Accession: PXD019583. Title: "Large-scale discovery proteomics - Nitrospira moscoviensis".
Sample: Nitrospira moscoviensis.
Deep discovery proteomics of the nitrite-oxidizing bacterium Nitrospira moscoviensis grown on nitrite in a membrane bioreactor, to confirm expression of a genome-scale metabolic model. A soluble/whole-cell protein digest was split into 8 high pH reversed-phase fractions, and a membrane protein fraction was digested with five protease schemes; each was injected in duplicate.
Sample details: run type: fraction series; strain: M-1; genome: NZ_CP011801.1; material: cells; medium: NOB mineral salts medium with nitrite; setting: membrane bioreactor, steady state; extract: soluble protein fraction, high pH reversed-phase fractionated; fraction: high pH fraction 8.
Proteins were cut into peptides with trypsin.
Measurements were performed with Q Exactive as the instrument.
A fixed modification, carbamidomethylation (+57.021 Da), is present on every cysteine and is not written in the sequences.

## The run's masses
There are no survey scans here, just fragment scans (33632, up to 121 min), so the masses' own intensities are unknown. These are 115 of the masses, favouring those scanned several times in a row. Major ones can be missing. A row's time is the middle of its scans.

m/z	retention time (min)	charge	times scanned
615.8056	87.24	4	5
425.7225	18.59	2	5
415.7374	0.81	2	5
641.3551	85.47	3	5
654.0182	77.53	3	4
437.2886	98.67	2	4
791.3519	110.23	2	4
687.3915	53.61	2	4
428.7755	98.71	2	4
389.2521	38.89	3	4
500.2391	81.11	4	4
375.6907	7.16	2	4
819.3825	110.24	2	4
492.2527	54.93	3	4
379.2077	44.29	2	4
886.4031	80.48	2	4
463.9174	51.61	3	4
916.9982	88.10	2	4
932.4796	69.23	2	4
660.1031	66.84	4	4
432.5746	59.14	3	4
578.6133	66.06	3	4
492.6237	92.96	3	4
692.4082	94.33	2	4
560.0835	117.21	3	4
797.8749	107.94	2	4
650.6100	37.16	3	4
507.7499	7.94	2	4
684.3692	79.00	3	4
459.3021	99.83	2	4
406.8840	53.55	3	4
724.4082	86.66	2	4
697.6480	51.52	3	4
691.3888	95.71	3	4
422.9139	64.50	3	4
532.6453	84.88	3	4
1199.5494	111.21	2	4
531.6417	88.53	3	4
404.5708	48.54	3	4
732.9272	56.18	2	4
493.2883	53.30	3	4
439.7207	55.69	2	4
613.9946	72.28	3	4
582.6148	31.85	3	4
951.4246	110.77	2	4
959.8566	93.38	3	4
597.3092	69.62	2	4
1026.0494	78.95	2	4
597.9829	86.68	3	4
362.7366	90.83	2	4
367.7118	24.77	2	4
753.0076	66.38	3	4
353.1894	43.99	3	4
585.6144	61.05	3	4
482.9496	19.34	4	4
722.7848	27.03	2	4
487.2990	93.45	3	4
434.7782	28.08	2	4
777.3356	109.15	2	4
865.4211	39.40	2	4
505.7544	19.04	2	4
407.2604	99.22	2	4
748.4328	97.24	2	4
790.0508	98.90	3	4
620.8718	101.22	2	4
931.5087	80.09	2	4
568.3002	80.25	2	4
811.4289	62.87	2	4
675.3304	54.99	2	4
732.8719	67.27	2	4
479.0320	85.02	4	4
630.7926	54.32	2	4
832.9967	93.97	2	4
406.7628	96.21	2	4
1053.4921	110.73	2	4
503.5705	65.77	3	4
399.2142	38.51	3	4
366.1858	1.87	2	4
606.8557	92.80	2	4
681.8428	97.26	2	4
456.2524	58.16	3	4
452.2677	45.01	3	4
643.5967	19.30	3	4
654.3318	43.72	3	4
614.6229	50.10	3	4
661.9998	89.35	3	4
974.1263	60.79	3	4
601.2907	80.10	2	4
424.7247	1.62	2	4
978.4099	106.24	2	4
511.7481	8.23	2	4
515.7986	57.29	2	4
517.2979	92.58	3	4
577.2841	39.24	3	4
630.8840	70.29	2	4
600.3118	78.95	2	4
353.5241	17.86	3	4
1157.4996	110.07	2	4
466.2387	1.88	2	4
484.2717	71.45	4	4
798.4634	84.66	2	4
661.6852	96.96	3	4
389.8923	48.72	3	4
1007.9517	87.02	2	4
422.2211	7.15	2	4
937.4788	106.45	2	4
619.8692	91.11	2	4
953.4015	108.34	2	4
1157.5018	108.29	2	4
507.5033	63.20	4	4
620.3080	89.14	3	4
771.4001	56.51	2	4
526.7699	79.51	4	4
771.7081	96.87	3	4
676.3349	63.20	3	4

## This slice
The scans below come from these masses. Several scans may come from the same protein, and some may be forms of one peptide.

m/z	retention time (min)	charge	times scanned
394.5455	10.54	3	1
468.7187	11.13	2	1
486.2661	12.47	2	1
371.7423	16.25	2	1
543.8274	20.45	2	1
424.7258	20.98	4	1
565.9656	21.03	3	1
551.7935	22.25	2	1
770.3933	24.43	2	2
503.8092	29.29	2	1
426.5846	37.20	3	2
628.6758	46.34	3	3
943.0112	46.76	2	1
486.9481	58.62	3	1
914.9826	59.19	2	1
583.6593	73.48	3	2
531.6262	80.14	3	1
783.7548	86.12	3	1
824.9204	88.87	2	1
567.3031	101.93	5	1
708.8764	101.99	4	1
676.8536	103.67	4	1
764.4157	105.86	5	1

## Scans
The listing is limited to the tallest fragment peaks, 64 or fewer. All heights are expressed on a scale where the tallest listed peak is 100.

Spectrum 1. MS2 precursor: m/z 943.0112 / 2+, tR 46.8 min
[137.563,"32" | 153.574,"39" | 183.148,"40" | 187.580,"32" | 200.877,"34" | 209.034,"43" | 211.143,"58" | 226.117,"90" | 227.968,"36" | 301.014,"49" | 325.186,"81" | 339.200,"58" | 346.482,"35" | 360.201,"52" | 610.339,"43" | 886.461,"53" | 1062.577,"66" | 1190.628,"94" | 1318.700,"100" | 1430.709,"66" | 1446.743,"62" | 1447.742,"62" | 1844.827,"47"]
Suggested sequence: LPQVQGAGAGPGQIHIANR isolated at M+1, very likely, 90%
Annotation: 183.148 (a2), 211.143 (b2), 226.117 (PQ internal), 325.186 (PQV internal), 339.200 (b3), 360.201 (y3), 610.339 (y5), 1062.577 (y10), 1190.628 (y12), 1318.700 (y14), 1446.743 (y15), 1447.742 (y15 13C)

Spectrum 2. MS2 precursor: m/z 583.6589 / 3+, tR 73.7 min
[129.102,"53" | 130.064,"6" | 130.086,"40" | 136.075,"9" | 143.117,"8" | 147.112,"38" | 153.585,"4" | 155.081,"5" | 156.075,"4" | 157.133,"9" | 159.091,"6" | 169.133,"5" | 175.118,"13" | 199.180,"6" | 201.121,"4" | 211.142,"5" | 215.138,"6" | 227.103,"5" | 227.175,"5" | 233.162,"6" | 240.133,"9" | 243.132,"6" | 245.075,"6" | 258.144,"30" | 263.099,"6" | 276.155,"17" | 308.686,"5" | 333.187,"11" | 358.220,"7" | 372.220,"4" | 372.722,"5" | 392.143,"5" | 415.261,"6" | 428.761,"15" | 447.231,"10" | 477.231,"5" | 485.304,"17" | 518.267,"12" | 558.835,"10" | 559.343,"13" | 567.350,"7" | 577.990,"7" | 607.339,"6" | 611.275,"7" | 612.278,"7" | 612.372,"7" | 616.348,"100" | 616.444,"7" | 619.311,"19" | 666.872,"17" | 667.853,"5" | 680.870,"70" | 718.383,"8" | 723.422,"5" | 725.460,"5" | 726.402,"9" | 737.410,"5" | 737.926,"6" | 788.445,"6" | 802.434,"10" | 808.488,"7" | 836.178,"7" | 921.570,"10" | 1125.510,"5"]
Suggested sequence: RRPFSVILFDEIEK, near certain, 99%
Annotation: 129.102 (y1-H2O), 130.086 (y1-NH3), 147.112 (y1), 199.180 (IL-CO internal), 215.138 (EI-CO internal), 227.175 (IL internal), 243.132 (EI internal), 245.075 (DE internal), 258.144 (y2-H2O), 263.099 (FD internal), 276.155 (y2), 372.220 (b6^2), 392.143 (FDE internal), 428.761 (b7^2), 447.231 (y7^2), 485.304 (b8^2), 558.835 (b9^2), 577.990 (precursor-NH3^3), 607.339 (b10-H2O^2), 616.348 (b10^2), 680.870 (b11^2), 726.402 (b6-NH3), 737.410 (b12^2)

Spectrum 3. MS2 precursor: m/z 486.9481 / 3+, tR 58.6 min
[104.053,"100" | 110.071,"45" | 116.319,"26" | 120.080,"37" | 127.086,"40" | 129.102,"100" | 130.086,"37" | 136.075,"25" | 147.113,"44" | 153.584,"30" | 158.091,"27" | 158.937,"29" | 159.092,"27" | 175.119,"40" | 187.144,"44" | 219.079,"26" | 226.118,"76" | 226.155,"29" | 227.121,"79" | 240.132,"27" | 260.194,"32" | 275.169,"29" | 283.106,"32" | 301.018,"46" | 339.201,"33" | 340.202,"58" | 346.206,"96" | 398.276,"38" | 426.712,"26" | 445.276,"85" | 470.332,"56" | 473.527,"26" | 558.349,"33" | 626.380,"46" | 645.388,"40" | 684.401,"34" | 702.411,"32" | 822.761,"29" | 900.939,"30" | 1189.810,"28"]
Suggested sequence: KVVALDMGSLVAGAK, near certain, 99%
Annotation: 104.053 (imm. M), 129.102 (y1-H2O), 130.086 (y1-NH3), 147.113 (y1), 275.169 (y3), 346.206 (y4), 398.276 (b4), 445.276 (y5), 558.349 (y6), 626.380 (b6), 645.388 (y7), 684.401 (y8-H2O), 702.411 (y8)

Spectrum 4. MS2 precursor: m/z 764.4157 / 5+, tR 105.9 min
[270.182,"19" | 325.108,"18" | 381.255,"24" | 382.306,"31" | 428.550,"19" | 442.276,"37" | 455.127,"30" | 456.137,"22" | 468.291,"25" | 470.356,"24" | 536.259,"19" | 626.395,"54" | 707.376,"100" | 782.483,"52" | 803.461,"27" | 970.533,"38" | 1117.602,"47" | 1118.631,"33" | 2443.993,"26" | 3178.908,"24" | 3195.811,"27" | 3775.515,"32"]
Suggested sequence: SHQGIDVEHLLLALLEQEGGTAPALLEQAGVALPAVR isolated at M+2, toss-up, 55%
Annotation: 442.276 (y4), 626.395 (y6), 707.376 (b13^2), 782.483 (y8)

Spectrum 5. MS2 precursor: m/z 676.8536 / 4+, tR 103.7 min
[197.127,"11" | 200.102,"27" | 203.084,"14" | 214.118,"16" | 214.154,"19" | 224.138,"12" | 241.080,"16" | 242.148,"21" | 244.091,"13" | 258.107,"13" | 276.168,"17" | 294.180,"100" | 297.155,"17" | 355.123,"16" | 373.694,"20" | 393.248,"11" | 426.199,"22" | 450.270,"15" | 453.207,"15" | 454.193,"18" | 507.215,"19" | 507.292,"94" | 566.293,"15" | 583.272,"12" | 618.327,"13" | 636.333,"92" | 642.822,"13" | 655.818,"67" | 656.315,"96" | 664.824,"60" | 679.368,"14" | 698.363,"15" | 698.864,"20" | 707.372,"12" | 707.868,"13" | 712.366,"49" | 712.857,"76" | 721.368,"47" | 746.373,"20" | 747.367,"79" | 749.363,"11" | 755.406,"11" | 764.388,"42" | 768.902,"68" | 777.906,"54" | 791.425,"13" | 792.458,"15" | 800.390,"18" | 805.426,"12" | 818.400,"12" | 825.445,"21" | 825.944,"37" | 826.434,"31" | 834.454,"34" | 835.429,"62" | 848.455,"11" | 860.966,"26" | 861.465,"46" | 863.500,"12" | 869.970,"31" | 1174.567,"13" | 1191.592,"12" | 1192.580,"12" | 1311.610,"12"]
Suggested sequence: QLKDDYLSVEHILLAMAQEGGVFK, near certain, 99%
Annotation: 197.127 (y3^2), 200.102 (AQ internal), 203.084 (AM internal), 214.118 (GGV internal), 214.154 (a2), 224.138 (b2-H2O), 242.148 (b2), 244.091 (EGG internal), 258.107 (QE internal), 276.168 (y2-H2O), 294.180 (y2), 373.694 (y7-H2O^2), 393.248 (y3), 450.270 (y4), 453.207 (SVEH internal), 507.292 (y5), 583.272 (b5-NH3), 618.327 (y6-H2O), 636.333 (y6), 655.818 (b11-H2O^2), 656.315 (b11-NH3^2), 664.824 (b11^2), 712.366 (b12-H2O^2), 712.857 (b12-NH3^2), 721.368 (b12^2), 746.373 (y7-H2O), 747.367 (y7-NH3), 764.388 (y7), 768.902 (b13-H2O^2), 777.906 (b13^2), 818.400 (y8-NH3), 825.445 (b14-H2O^2), 825.944 (b14-NH3^2), 834.454 (b14^2), 835.429 (y8), 860.966 (b15-H2O^2), 861.465 (b15-NH3^2), 869.970 (b15^2), 1174.567 (b10-NH3), 1191.592 (b10), 1311.610 (b11-NH3)

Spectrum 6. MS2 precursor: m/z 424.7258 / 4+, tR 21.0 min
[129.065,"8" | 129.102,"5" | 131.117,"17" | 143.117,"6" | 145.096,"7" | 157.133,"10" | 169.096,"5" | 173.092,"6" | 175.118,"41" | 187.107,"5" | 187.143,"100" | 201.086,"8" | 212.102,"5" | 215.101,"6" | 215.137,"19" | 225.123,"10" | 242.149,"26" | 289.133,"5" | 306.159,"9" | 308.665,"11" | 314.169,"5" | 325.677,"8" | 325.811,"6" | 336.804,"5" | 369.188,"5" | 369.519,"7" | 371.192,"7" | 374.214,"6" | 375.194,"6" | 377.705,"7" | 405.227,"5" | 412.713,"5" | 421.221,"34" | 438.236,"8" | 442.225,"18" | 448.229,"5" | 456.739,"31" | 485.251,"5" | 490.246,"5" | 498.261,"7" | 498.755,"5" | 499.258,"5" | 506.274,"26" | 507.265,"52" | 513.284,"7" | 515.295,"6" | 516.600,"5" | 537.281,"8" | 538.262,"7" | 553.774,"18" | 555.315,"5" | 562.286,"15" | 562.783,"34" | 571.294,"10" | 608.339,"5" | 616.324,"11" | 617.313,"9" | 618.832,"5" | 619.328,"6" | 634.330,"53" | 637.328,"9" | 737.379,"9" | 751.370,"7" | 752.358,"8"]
Suggested sequence: LQEALQTASSHAQRR, near certain, 99%
Annotation: 145.096 (TA-CO internal), 173.092 (TA internal), 175.118 (y1), 201.086 (EA internal), 225.123 (b2-NH3), 242.149 (b2), 314.169 (EAL internal), 325.677 (y5-NH3^2), 369.188 (y6-NH3^2), 371.192 (b3), 377.705 (y6^2), 412.713 (y7-NH3^2), 421.221 (y7^2), 442.225 (b4), 448.229 (y8-NH3^2), 456.739 (y8^2), 498.261 (y9-H2O^2), 498.755 (y9-NH3^2), 499.258 (y9-NH3^2 13C), 507.265 (y9^2), 513.284 (y4-NH3), 555.315 (b5), 562.286 (y10-H2O^2), 562.783 (y10-NH3^2), 571.294 (y10^2), 618.832 (y11-H2O^2), 619.328 (y11-NH3^2), 737.379 (y6-NH3)

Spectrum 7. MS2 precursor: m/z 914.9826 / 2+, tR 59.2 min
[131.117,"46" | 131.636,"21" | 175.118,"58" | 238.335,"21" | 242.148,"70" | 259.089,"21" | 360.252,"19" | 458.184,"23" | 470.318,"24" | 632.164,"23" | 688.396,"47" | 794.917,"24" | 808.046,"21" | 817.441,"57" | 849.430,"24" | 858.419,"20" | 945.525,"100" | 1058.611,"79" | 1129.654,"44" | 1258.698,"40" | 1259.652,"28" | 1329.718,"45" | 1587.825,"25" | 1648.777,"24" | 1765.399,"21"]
Suggested sequence: LQEEAEAIKESALLER, near certain, 99%
Annotation: 175.118 (y1), 242.148 (b2), 259.089 (EE internal), 458.184 (QEEA internal), 688.396 (y6), 817.441 (y7), 849.430 (y15-H2O^2), 945.525 (y8), 1058.611 (y9), 1129.654 (y10), 1258.698 (y11), 1329.718 (y12), 1587.825 (y14)

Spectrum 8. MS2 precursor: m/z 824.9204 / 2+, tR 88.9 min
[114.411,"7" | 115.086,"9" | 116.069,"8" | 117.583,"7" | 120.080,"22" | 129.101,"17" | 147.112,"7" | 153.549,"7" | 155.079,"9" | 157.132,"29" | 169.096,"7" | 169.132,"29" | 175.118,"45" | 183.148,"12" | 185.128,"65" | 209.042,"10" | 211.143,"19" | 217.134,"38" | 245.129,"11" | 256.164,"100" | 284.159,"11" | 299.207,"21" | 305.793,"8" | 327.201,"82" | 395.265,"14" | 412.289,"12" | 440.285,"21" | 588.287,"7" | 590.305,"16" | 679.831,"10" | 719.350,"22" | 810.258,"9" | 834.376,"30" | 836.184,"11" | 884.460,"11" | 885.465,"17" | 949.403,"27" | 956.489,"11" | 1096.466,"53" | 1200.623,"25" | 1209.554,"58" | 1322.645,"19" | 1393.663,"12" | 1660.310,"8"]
Suggested sequence: ALAAILFDDEANMVR, near certain, 99%
Annotation: 120.080 (imm. F), 157.132 (a2), 175.118 (y1), 185.128 (b2), 256.164 (b3), 299.207 (a4), 327.201 (b4), 412.289 (a5), 440.285 (b5), 590.305 (y5), 719.350 (y6), 834.376 (y7), 949.403 (y8), 1096.466 (y9), 1209.554 (y10), 1322.645 (y11), 1393.663 (y12)

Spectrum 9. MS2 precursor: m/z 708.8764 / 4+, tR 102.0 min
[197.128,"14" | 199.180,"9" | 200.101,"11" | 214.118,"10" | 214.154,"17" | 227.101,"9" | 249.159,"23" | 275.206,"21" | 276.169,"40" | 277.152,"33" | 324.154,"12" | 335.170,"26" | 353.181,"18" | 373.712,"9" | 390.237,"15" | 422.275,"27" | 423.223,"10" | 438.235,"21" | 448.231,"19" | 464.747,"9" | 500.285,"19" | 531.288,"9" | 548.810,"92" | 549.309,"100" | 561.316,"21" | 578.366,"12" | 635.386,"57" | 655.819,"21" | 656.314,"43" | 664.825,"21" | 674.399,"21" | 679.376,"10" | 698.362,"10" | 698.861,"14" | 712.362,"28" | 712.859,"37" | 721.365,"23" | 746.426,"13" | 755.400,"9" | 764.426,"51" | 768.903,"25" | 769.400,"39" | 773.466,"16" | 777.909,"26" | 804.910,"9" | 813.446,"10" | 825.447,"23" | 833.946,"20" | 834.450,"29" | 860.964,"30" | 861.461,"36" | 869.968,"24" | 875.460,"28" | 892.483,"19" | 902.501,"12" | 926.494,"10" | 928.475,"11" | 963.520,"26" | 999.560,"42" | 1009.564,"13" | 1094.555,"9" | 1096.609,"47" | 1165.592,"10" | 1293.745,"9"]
Relative to scan 5, this peptide measures about 128.09 Da heavier. Shared peaks include scan 5's b11^2, b12^2, b13^2, b14^2 and b15^2. Moved by the same mass: scan 5's y2 to 422.275 (y3 here), y4 to 578.366 (y5 here), y5 to 635.386 (y6 here), y6 to 764.426 (y7 here), y7 to 892.483 (y8 here).
Suggested sequence: QLKDDYLSVEHILLAMAQEGGVFKK, near certain, 99%
Annotation: 200.101 (AQ internal), 214.118 (GGV internal), 214.154 (a2), 249.159 (YL-CO internal), 275.206 (y2), 276.169 (FK internal), 277.152 (YL internal), 373.712 (y7-H2O^2), 422.275 (y3), 438.235 (y8-NH3^2), 578.366 (y5), 635.386 (y6), 655.819 (b11-H2O^2), 656.314 (b11-NH3^2), 664.825 (b11^2), 712.362 (b12-H2O^2), 712.859 (b12-NH3^2), 721.365 (b12^2), 764.426 (y7), 768.903 (b13-H2O^2), 769.400 (b13-NH3^2), 777.909 (b13^2), 825.447 (b14-H2O^2), 834.450 (b14^2), 860.964 (b15-H2O^2), 861.461 (b15-NH3^2), 869.968 (b15^2), 875.460 (y8-NH3), 892.483 (y8), 963.520 (y9), 1094.555 (y10), 1165.592 (y11)

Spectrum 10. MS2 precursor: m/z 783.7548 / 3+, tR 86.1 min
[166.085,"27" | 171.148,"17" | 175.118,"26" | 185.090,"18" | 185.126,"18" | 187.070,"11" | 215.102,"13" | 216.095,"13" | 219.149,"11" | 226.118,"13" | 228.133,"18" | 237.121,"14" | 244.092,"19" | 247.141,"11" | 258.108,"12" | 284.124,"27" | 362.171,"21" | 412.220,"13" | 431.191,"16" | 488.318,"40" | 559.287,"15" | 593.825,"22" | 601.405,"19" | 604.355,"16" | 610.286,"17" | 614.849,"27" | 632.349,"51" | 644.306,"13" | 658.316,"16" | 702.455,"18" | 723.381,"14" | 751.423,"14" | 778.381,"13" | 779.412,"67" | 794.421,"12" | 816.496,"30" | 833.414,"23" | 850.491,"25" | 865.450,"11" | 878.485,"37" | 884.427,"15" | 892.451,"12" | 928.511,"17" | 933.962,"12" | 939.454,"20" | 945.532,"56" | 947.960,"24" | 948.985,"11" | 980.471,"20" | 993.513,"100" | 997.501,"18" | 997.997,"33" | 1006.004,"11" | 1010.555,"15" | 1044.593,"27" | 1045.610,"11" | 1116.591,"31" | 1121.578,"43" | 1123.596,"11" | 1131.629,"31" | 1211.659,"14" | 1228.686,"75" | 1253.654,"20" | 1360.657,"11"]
Suggested sequence: RFQTVFVDQPSVENTISILR, near certain, 99%
Annotation: 175.118 (y1), 185.090 (PS internal), 215.102 (VD internal), 216.095 (NT internal), 219.149 (VF-CO internal), 226.118 (QP internal), 244.092 (DQ internal), 247.141 (VF internal), 362.171 (FVD internal), 412.220 (QPSV internal), 488.318 (y4), 601.405 (y5), 604.355 (a5), 614.849 (y11^2), 632.349 (b5), 702.455 (y6), 751.423 (a6), 779.412 (b6), 816.496 (y7), 850.491 (a7), 878.485 (b7), 928.511 (y8-NH3), 945.532 (y8), 993.513 (b8), 1044.593 (y9), 1121.578 (b9), 1131.629 (y10), 1211.659 (y11-NH3), 1228.686 (y11)

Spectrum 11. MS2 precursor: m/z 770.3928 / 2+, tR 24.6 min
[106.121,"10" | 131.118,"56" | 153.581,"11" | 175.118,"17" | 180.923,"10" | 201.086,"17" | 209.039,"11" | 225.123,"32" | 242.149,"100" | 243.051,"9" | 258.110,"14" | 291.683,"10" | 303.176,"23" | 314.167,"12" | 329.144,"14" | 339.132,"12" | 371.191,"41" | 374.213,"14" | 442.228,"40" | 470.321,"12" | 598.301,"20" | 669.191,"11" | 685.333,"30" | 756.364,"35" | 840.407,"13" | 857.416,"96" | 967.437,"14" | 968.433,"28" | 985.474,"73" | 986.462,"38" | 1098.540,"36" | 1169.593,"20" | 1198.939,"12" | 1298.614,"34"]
Relative to scan 6, this peptide measures about 156.10 Da lighter. Shared peaks include scan 6's b2, b3, b4 and y1.
Suggested sequence: LQEALQTASSHAQR, near certain, 99%
Annotation: 175.118 (y1), 201.086 (EA internal), 225.123 (b2-NH3), 242.149 (b2), 303.176 (y2), 314.167 (EAL internal), 329.144 (QEA internal), 371.191 (b3), 374.213 (y3), 442.228 (b4), 598.301 (y5), 685.333 (y6), 756.364 (y7), 857.416 (y8), 985.474 (y9), 1169.593 (y11)

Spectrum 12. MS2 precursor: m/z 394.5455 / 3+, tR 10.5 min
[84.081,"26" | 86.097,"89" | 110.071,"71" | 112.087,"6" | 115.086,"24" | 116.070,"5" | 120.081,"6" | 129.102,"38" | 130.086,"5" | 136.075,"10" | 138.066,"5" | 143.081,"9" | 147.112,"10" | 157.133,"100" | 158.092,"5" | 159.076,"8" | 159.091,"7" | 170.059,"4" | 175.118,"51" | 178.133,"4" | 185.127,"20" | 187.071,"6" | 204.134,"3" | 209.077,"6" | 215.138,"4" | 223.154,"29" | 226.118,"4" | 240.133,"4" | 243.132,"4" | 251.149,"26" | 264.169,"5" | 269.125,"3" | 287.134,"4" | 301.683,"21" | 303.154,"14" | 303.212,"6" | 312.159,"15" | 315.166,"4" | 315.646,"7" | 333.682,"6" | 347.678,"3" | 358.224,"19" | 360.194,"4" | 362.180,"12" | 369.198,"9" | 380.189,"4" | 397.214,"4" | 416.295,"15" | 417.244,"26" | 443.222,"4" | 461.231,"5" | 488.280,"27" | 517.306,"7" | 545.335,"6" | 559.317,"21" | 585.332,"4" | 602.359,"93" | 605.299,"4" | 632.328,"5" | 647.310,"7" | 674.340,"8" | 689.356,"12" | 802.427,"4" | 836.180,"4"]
Suggested sequence: HIEKDAALER, near certain, 99%
Annotation: 84.081 (imm. K-NH3), 86.097 (imm. L/I), 110.071 (imm. H), 112.087 (imm. R-NH3), 115.086 (AA-CO internal), 143.081 (AA internal), 157.133 (AL-CO internal), 158.092 (y1-NH3), 159.076 (DA-CO internal), 175.118 (y1), 185.127 (AL internal), 187.071 (DA internal), 215.138 (IE-CO internal), 223.154 (a2), 243.132 (IE internal), 251.149 (b2), 287.134 (y2-NH3), 303.154 (b5-H2O^2), 312.159 (b5^2), 315.166 (KDA internal), 347.678 (b6^2), 362.180 (b3-H2O), 380.189 (b3), 417.244 (y3), 488.280 (y4), 559.317 (y5), 605.299 (b5-H2O), 674.340 (y6)

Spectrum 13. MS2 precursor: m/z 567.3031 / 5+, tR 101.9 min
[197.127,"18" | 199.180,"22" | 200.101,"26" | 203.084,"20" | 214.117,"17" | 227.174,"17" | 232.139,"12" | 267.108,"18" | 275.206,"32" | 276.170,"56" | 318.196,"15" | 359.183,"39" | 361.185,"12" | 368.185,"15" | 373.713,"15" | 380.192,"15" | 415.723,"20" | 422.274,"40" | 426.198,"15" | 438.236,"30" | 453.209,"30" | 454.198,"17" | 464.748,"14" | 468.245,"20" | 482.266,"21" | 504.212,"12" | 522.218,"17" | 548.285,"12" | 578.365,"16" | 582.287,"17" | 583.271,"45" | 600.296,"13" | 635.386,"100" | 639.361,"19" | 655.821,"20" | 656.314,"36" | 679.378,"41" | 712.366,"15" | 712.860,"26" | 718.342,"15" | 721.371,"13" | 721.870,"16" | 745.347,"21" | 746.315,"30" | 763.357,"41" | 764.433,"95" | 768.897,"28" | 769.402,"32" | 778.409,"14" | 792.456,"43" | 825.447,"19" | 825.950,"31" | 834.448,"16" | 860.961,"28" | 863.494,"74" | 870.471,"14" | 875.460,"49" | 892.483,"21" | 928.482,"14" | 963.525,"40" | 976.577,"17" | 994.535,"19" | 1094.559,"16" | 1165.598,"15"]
Same neutral mass as scan 9, in a different charge state and at about the same time. The peaks in common include that scan's y3, y5, y6, y7, y8, y9, y10 and y11.
Suggested sequence: QLKDDYLSVEHILLAMAQEGGVFKK, near certain, 99%
Annotation: 199.180 (IL-CO internal), 200.101 (AQ internal), 203.084 (AM internal), 214.117 (GGV internal), 227.174 (IL internal), 267.108 (EH internal), 275.206 (y2), 276.170 (FK internal), 318.196 (y6^2), 361.185 (GGVF internal), 373.713 (y7-H2O^2), 380.192 (EHI internal), 422.274 (y3), 438.236 (y8-NH3^2), 453.209 (SVEH internal), 468.245 (b4-NH3), 482.266 (y9^2), 522.218 (KDDY internal), 578.365 (y5), 582.287 (b5-H2O), 583.271 (b5-NH3), 600.296 (b5), 635.386 (y6), 655.821 (b11-H2O^2), 656.314 (b11-NH3^2), 712.366 (b12-H2O^2), 712.860 (b12-NH3^2), 721.371 (b12^2), 721.870 (b12^2 13C), 745.347 (b6-H2O), 763.357 (b6), 764.433 (y7), 768.897 (b13-H2O^2), 769.402 (b13-NH3^2), 825.447 (b14-H2O^2), 825.950 (b14-H2O^2 13C), 834.448 (b14^2), 860.961 (b15-H2O^2), 875.460 (y8-NH3), 892.483 (y8), 963.525 (y9), 1094.559 (y10), 1165.598 (y11)

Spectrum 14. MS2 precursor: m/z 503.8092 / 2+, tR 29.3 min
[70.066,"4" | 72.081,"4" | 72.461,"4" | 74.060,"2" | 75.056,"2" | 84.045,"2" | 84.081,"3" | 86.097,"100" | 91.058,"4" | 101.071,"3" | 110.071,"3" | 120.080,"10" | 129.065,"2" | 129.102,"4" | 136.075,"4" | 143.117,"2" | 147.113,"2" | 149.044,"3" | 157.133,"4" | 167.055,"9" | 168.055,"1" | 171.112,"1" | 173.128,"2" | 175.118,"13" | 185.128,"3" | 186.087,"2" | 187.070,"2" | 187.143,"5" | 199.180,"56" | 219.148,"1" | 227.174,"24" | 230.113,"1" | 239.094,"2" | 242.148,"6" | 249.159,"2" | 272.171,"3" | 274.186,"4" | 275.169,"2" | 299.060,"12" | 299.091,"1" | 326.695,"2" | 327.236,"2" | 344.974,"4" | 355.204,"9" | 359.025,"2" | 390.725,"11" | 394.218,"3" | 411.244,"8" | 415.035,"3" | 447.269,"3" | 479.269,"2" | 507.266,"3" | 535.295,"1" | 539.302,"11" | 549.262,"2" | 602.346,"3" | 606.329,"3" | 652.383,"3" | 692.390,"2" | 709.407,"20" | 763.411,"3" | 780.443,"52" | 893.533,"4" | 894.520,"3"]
Suggested sequence: LLAGLQHVR, near certain, 99%
Annotation: 72.081 (imm. V), 84.045 (imm. Q-NH3), 86.097 (imm. L/I), 101.071 (imm. Q), 110.071 (imm. H), 129.065 (AG internal), 143.117 (GL-CO internal), 157.133 (LA-CO internal), 171.112 (GL internal), 175.118 (y1), 185.128 (LA internal), 199.180 (a2), 227.174 (b2), 242.148 (LQ internal), 274.186 (y2), 326.695 (y5^2), 355.204 (y6^2), 390.725 (y7^2), 394.218 (y3-NH3), 411.244 (y3), 447.269 (y8^2), 539.302 (y4), 652.383 (y5), 709.407 (y6), 763.411 (y7-NH3), 780.443 (y7), 893.533 (y8)

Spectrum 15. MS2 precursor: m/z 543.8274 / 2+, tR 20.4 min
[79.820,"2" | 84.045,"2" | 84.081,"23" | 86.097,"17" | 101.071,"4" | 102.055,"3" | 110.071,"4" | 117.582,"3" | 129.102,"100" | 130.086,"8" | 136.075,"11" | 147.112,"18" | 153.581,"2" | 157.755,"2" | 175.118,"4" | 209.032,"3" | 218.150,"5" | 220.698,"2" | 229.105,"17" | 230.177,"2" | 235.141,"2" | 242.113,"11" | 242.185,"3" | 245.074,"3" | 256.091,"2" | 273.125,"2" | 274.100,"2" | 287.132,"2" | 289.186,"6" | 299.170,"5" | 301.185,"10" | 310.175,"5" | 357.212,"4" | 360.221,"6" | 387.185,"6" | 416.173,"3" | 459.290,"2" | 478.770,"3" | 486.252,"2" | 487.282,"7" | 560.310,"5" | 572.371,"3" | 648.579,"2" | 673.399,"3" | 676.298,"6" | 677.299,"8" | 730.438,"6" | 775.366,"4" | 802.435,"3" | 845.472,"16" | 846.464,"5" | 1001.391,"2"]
Suggested sequence: IKDSALVAAAK, near certain, 99%
Annotation: 84.081 (imm. K-NH3), 86.097 (imm. L/I), 129.102 (y1-H2O), 130.086 (y1-NH3), 147.112 (y1), 218.150 (y2), 242.185 (b2), 256.091 (DSA-H2O internal), 274.100 (DSA internal), 289.186 (y3), 357.212 (b3), 360.221 (y4), 387.185 (DSAL internal), 459.290 (y5), 478.770 (y10-NH3^2), 487.282 (y10^2), 572.371 (y6), 730.438 (y8), 845.472 (y9)

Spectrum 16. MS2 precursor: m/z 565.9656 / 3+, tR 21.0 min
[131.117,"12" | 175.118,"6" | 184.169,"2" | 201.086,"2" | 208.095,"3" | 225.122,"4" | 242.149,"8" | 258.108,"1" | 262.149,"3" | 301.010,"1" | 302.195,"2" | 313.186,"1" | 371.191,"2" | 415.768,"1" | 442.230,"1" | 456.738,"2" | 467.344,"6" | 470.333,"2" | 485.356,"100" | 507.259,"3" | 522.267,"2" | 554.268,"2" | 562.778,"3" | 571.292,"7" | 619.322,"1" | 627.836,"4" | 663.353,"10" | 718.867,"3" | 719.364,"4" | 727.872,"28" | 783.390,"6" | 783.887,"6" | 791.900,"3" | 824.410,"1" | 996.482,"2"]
The same neutral mass as scan 6, in a different charge state and at about the same time. The peaks in common include scan 6's b2, b3, b4, y1, y8^2, y9^2 and y10^2.
Suggested sequence: LQEALQTASSHAQRR, near certain, 99%
Annotation: 175.118 (y1), 201.086 (EA internal), 225.122 (b2-NH3), 242.149 (b2), 258.108 (QE internal), 313.186 (ALQ internal), 371.191 (b3), 442.230 (b4), 456.738 (y8^2), 507.259 (y9^2), 562.778 (y10-NH3^2), 571.292 (y10^2), 619.322 (y11-NH3^2), 627.836 (y11^2), 663.353 (y12^2), 718.867 (y13-H2O^2), 719.364 (y13-NH3^2), 727.872 (y13^2), 783.390 (y14-NH3^2), 783.887 (y14-NH3^2 13C), 791.900 (y14^2), 824.410 (y7-NH3), 996.482 (y9-NH3)

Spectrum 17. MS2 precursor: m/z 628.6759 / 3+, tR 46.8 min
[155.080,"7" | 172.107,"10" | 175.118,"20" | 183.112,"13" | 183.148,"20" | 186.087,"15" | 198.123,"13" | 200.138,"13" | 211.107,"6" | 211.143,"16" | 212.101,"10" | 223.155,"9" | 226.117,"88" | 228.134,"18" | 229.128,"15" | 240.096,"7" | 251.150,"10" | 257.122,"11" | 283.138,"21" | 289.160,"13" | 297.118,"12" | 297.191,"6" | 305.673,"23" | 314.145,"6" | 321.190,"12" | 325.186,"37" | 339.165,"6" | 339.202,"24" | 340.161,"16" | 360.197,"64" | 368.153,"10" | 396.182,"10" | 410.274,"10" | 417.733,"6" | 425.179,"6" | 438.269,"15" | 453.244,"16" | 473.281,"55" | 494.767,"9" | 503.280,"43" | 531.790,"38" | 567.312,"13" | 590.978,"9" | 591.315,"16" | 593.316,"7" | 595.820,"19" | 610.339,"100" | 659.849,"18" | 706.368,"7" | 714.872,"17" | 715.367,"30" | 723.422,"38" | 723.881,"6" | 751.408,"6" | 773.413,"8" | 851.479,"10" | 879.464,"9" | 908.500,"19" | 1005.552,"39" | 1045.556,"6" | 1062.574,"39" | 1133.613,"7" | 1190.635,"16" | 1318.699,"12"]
Suggested sequence: LPQVQGAGAGPGQIHIANR, near certain, 99%
Annotation: 155.080 (GP internal), 175.118 (y1), 183.148 (a2), 186.087 (QG internal), 198.123 (PQ-CO internal), 200.138 (QV-CO internal), 211.143 (b2), 212.101 (GPG internal), 223.155 (IH-CO internal), 226.117 (PQ internal), 228.134 (QV internal), 251.150 (IH internal), 257.122 (QGA internal), 283.138 (PGQ internal), 289.160 (y2), 305.673 (y5^2), 314.145 (QGAG internal), 321.190 (b3-H2O), 325.186 (PQV internal), 339.202 (b3), 340.161 (GPGQ internal), 360.197 (y3), 410.274 (a4), 417.733 (y7-NH3^2), 438.269 (b4), 453.244 (PQVQ internal), 473.281 (y4), 494.767 (y9-NH3^2), 503.280 (y9^2), 531.790 (y10^2), 567.312 (y11^2), 590.978 (y18^3), 591.315 (y18^3 13C), 593.316 (y5-NH3), 595.820 (y12^2), 610.339 (y5), 659.849 (y14^2), 706.368 (b15^2), 715.367 (y15-NH3^2), 723.422 (y6), 723.881 (y15^2), 751.408 (b8), 773.413 (y16^2), 851.479 (y7), 879.464 (b10), 908.500 (y8), 1005.552 (y9), 1045.556 (y10-NH3), 1062.574 (y10), 1133.613 (y11), 1190.635 (y12), 1318.699 (y14)

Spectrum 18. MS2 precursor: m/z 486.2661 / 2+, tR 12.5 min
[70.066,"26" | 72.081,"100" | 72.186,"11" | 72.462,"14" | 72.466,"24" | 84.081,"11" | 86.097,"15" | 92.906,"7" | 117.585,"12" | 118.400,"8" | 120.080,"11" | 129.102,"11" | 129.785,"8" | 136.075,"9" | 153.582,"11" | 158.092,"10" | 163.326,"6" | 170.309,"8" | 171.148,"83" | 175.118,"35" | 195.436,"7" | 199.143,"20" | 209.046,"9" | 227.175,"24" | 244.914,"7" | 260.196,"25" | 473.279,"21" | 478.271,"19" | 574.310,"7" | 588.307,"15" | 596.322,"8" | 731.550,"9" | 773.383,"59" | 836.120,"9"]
Suggested sequence: VVGQDQAVR, near certain, 99%
Annotation: 72.081 (imm. V), 158.092 (y1-NH3), 171.148 (a2), 175.118 (y1), 199.143 (b2), 473.279 (y4), 588.307 (y5), 773.383 (y7)

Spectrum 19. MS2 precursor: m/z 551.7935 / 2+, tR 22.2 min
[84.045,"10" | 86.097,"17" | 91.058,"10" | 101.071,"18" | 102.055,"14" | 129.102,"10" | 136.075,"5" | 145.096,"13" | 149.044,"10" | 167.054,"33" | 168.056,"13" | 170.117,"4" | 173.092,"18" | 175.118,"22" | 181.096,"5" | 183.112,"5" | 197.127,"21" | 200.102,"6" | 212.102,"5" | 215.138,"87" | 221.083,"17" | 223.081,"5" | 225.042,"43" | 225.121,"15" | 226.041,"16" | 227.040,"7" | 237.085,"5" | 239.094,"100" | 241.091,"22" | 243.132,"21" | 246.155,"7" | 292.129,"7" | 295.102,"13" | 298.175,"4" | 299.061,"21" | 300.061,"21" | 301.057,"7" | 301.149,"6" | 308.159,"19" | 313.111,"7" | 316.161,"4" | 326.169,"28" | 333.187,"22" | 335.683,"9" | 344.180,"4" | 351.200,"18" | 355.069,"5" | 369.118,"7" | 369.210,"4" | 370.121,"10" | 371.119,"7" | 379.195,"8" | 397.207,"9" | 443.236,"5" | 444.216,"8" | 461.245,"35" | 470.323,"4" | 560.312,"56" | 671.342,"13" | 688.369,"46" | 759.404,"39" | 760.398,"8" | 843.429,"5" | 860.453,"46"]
Suggested sequence: ELTAQVQSAR, near certain, 99%
Annotation: 84.045 (imm. E-H2O), 86.097 (imm. L/I), 101.071 (imm. Q), 102.055 (a1), 145.096 (TA-CO internal), 173.092 (TA internal), 175.118 (y1), 200.102 (AQ internal), 215.138 (a2), 225.121 (b2-H2O), 243.132 (b2), 246.155 (y2), 301.149 (TAQ internal), 316.161 (y3-NH3), 326.169 (b3-H2O), 333.187 (y3), 335.683 (y6-H2O^2), 344.180 (b3), 397.207 (b4-H2O), 443.236 (y4-H2O), 444.216 (y4-NH3), 461.245 (y4), 560.312 (y5), 671.342 (y6-NH3), 688.369 (y6), 759.404 (y7), 843.429 (y8-NH3), 860.453 (y8)

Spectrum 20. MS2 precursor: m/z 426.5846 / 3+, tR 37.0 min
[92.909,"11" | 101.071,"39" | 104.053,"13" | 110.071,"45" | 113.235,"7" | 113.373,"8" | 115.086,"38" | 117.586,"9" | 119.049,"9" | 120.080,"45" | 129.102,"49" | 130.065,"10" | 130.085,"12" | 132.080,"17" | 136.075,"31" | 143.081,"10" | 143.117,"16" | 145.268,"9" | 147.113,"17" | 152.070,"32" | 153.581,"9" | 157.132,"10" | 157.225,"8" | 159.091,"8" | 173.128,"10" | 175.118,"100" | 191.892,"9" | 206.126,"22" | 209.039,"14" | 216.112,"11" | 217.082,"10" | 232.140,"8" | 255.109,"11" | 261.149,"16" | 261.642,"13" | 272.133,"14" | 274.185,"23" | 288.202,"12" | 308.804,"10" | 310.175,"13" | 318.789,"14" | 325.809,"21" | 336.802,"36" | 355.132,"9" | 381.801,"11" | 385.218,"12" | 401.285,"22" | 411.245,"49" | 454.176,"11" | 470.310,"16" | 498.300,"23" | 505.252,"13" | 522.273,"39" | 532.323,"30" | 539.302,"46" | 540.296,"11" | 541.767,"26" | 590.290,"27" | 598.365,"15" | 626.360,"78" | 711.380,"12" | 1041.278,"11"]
Against scan 14, this peptide measures about 271.13 Da heavier. Recurring here: scan 14's y1, y2, y3 and y4. Moved by the same mass: scan 14's b2 to 498.300 (b4 here).
Suggested sequence: DRLLAGLQHVR, near certain, 99%
Annotation: 101.071 (imm. Q), 110.071 (imm. H), 175.118 (y1), 206.126 (y3^2), 255.109 (b2-NH3), 261.642 (y4-NH3^2), 272.133 (b2), 274.185 (y2), 385.218 (b3), 411.245 (y3), 498.300 (b4), 522.273 (y4-NH3), 539.302 (y4), 598.365 (a6), 626.360 (b6)

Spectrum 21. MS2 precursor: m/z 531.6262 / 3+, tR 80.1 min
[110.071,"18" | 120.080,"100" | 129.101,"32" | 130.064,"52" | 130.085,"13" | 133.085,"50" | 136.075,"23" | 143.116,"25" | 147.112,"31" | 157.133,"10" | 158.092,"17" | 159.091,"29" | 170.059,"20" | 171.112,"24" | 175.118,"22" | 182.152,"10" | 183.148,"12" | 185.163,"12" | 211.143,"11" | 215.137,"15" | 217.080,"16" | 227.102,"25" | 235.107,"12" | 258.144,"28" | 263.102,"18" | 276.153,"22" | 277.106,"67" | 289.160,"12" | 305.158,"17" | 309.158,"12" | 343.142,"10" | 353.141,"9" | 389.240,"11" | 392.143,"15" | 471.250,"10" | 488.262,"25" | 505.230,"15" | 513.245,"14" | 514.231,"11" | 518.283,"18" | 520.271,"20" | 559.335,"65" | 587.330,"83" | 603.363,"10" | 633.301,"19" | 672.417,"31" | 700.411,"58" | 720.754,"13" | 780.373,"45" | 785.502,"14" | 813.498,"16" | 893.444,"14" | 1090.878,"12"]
Suggested sequence: RPFSVILFDEIEK, near certain, 99%
Annotation: 120.080 (imm. F), 129.101 (y1-H2O), 130.085 (y1-NH3), 147.112 (y1), 258.144 (y2-H2O), 276.153 (y2), 389.240 (y3), 392.143 (FDE internal), 488.262 (b4), 505.230 (LFDE internal), 518.283 (y4), 559.335 (a5), 587.330 (b5), 633.301 (y5), 672.417 (a6), 700.411 (b6), 780.373 (y6), 785.502 (a7), 813.498 (b7), 893.444 (y7)

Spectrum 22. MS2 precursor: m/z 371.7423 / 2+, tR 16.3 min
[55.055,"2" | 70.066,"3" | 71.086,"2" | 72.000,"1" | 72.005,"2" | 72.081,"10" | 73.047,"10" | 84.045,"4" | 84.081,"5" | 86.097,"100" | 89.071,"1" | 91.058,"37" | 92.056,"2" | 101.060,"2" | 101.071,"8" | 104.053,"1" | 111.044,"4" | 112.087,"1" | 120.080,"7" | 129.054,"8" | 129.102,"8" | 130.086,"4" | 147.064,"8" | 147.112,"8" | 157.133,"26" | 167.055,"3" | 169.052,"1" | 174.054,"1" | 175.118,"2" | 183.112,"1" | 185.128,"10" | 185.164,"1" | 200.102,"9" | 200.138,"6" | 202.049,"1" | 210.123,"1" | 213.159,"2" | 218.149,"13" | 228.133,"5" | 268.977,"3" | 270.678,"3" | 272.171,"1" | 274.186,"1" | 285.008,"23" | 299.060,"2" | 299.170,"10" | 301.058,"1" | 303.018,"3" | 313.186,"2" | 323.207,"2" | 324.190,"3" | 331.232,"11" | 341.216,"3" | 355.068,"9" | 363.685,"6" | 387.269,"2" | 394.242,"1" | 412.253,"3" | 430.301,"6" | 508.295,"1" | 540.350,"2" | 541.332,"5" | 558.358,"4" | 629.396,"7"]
Suggested sequence: LAQVLAK, near certain, 99%
Annotation: 72.081 (imm. V), 84.045 (imm. Q-NH3), 84.081 (imm. K-NH3), 86.097 (imm. L/I), 101.071 (imm. Q), 129.102 (y1-H2O), 130.086 (y1-NH3), 147.112 (y1), 157.133 (a2), 185.128 (b2), 185.164 (VL-CO internal), 200.102 (AQ internal), 200.138 (y2-H2O), 213.159 (VL internal), 218.149 (y2), 228.133 (QV internal), 299.170 (AQV internal), 313.186 (b3), 331.232 (y3), 341.216 (QVL internal), 394.242 (b4-H2O), 412.253 (b4), 430.301 (y4), 541.332 (y5-NH3), 558.358 (y5), 629.396 (y6)

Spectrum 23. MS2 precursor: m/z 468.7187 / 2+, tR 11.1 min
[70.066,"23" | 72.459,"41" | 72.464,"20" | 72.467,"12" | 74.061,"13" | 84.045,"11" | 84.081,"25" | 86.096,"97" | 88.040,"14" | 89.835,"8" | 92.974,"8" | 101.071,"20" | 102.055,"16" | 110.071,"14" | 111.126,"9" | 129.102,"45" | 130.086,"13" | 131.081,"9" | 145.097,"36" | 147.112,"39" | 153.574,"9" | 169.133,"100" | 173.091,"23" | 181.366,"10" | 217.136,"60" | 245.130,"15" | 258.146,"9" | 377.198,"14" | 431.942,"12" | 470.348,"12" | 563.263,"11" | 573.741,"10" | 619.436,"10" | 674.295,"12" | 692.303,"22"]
Suggested sequence: LMEGETEK, near certain, 99%
Annotation: 74.061 (imm. T), 84.045 (imm. E-H2O), 84.081 (imm. K-NH3), 86.096 (imm. L/I), 102.055 (imm. E), 129.102 (y1-H2O), 130.086 (y1-NH3), 147.112 (y1), 217.136 (a2), 245.130 (b2), 258.146 (y2-H2O), 377.198 (y3), 563.263 (y5), 674.295 (y6-H2O), 692.303 (y6)

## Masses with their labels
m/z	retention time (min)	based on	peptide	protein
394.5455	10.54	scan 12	HIEKDAALER	clpB
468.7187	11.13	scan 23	LMEGETEK	clpB
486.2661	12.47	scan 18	VVGQDQAVR	clpB
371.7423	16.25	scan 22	LAQVLAK	clpB
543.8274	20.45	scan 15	IKDSALVAAAK	clpB
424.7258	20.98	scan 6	LQEALQTASSHAQRR	clpB
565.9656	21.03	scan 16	LQEALQTASSHAQRR	clpB
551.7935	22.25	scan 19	ELTAQVQSAR	LysM domain-containing protein (A0A0K2GCW8)
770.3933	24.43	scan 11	LQEALQTASSHAQR	clpB
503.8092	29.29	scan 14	LLAGLQHVR	clpB
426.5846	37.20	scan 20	DRLLAGLQHVR	clpB
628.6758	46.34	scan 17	LPQVQGAGAGPGQIHIANR	clpB
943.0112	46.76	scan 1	LPQVQGAGAGPGQIHIANR isolated at M+1	clpB
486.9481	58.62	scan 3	KVVALDMGSLVAGAK	clpB
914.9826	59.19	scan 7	LQEEAEAIKESALLER	LysM domain-containing protein (A0A0K2GCW8)
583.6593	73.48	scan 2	RRPFSVILFDEIEK	clpB
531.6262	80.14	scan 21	RPFSVILFDEIEK	clpB
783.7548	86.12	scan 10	RFQTVFVDQPSVENTISILR	clpB
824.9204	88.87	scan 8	ALAAILFDDEANMVR	clpB
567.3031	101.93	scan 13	QLKDDYLSVEHILLAMAQEGGVFKK	clpB
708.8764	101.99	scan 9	QLKDDYLSVEHILLAMAQEGGVFKK	clpB
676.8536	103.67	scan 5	QLKDDYLSVEHILLAMAQEGGVFK	clpB
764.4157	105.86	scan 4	SHQGIDVEHLLLALLEQEGGTAPALLEQAGVALPAVR isolated at M+2 (uncertain)	clpB, if the peptide is right

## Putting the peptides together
- Scans 1, 2, 3, 5, 6, 8, 9, 10, 11, 12, 13, 14, 15, 16, 17, 18, 20, 21, 22 and 23: 17 peptides of Chaperone protein ClpB (clpB, A0A0K2GCG7). These scans cover residues 10-24, 71-96, 103-127, 133-143, 235-249, 321-350, 364-374, 554-561, 573-581, 620-634 and 671-684 of its 865 residues. Scan 4 may belong here too.
- Scans 7 and 19: 2 peptides of LysM domain-containing protein (NITMOv2_2298, A0A0K2GCW8). These scans cover residues 83-92 and 98-113 of its 218 residues.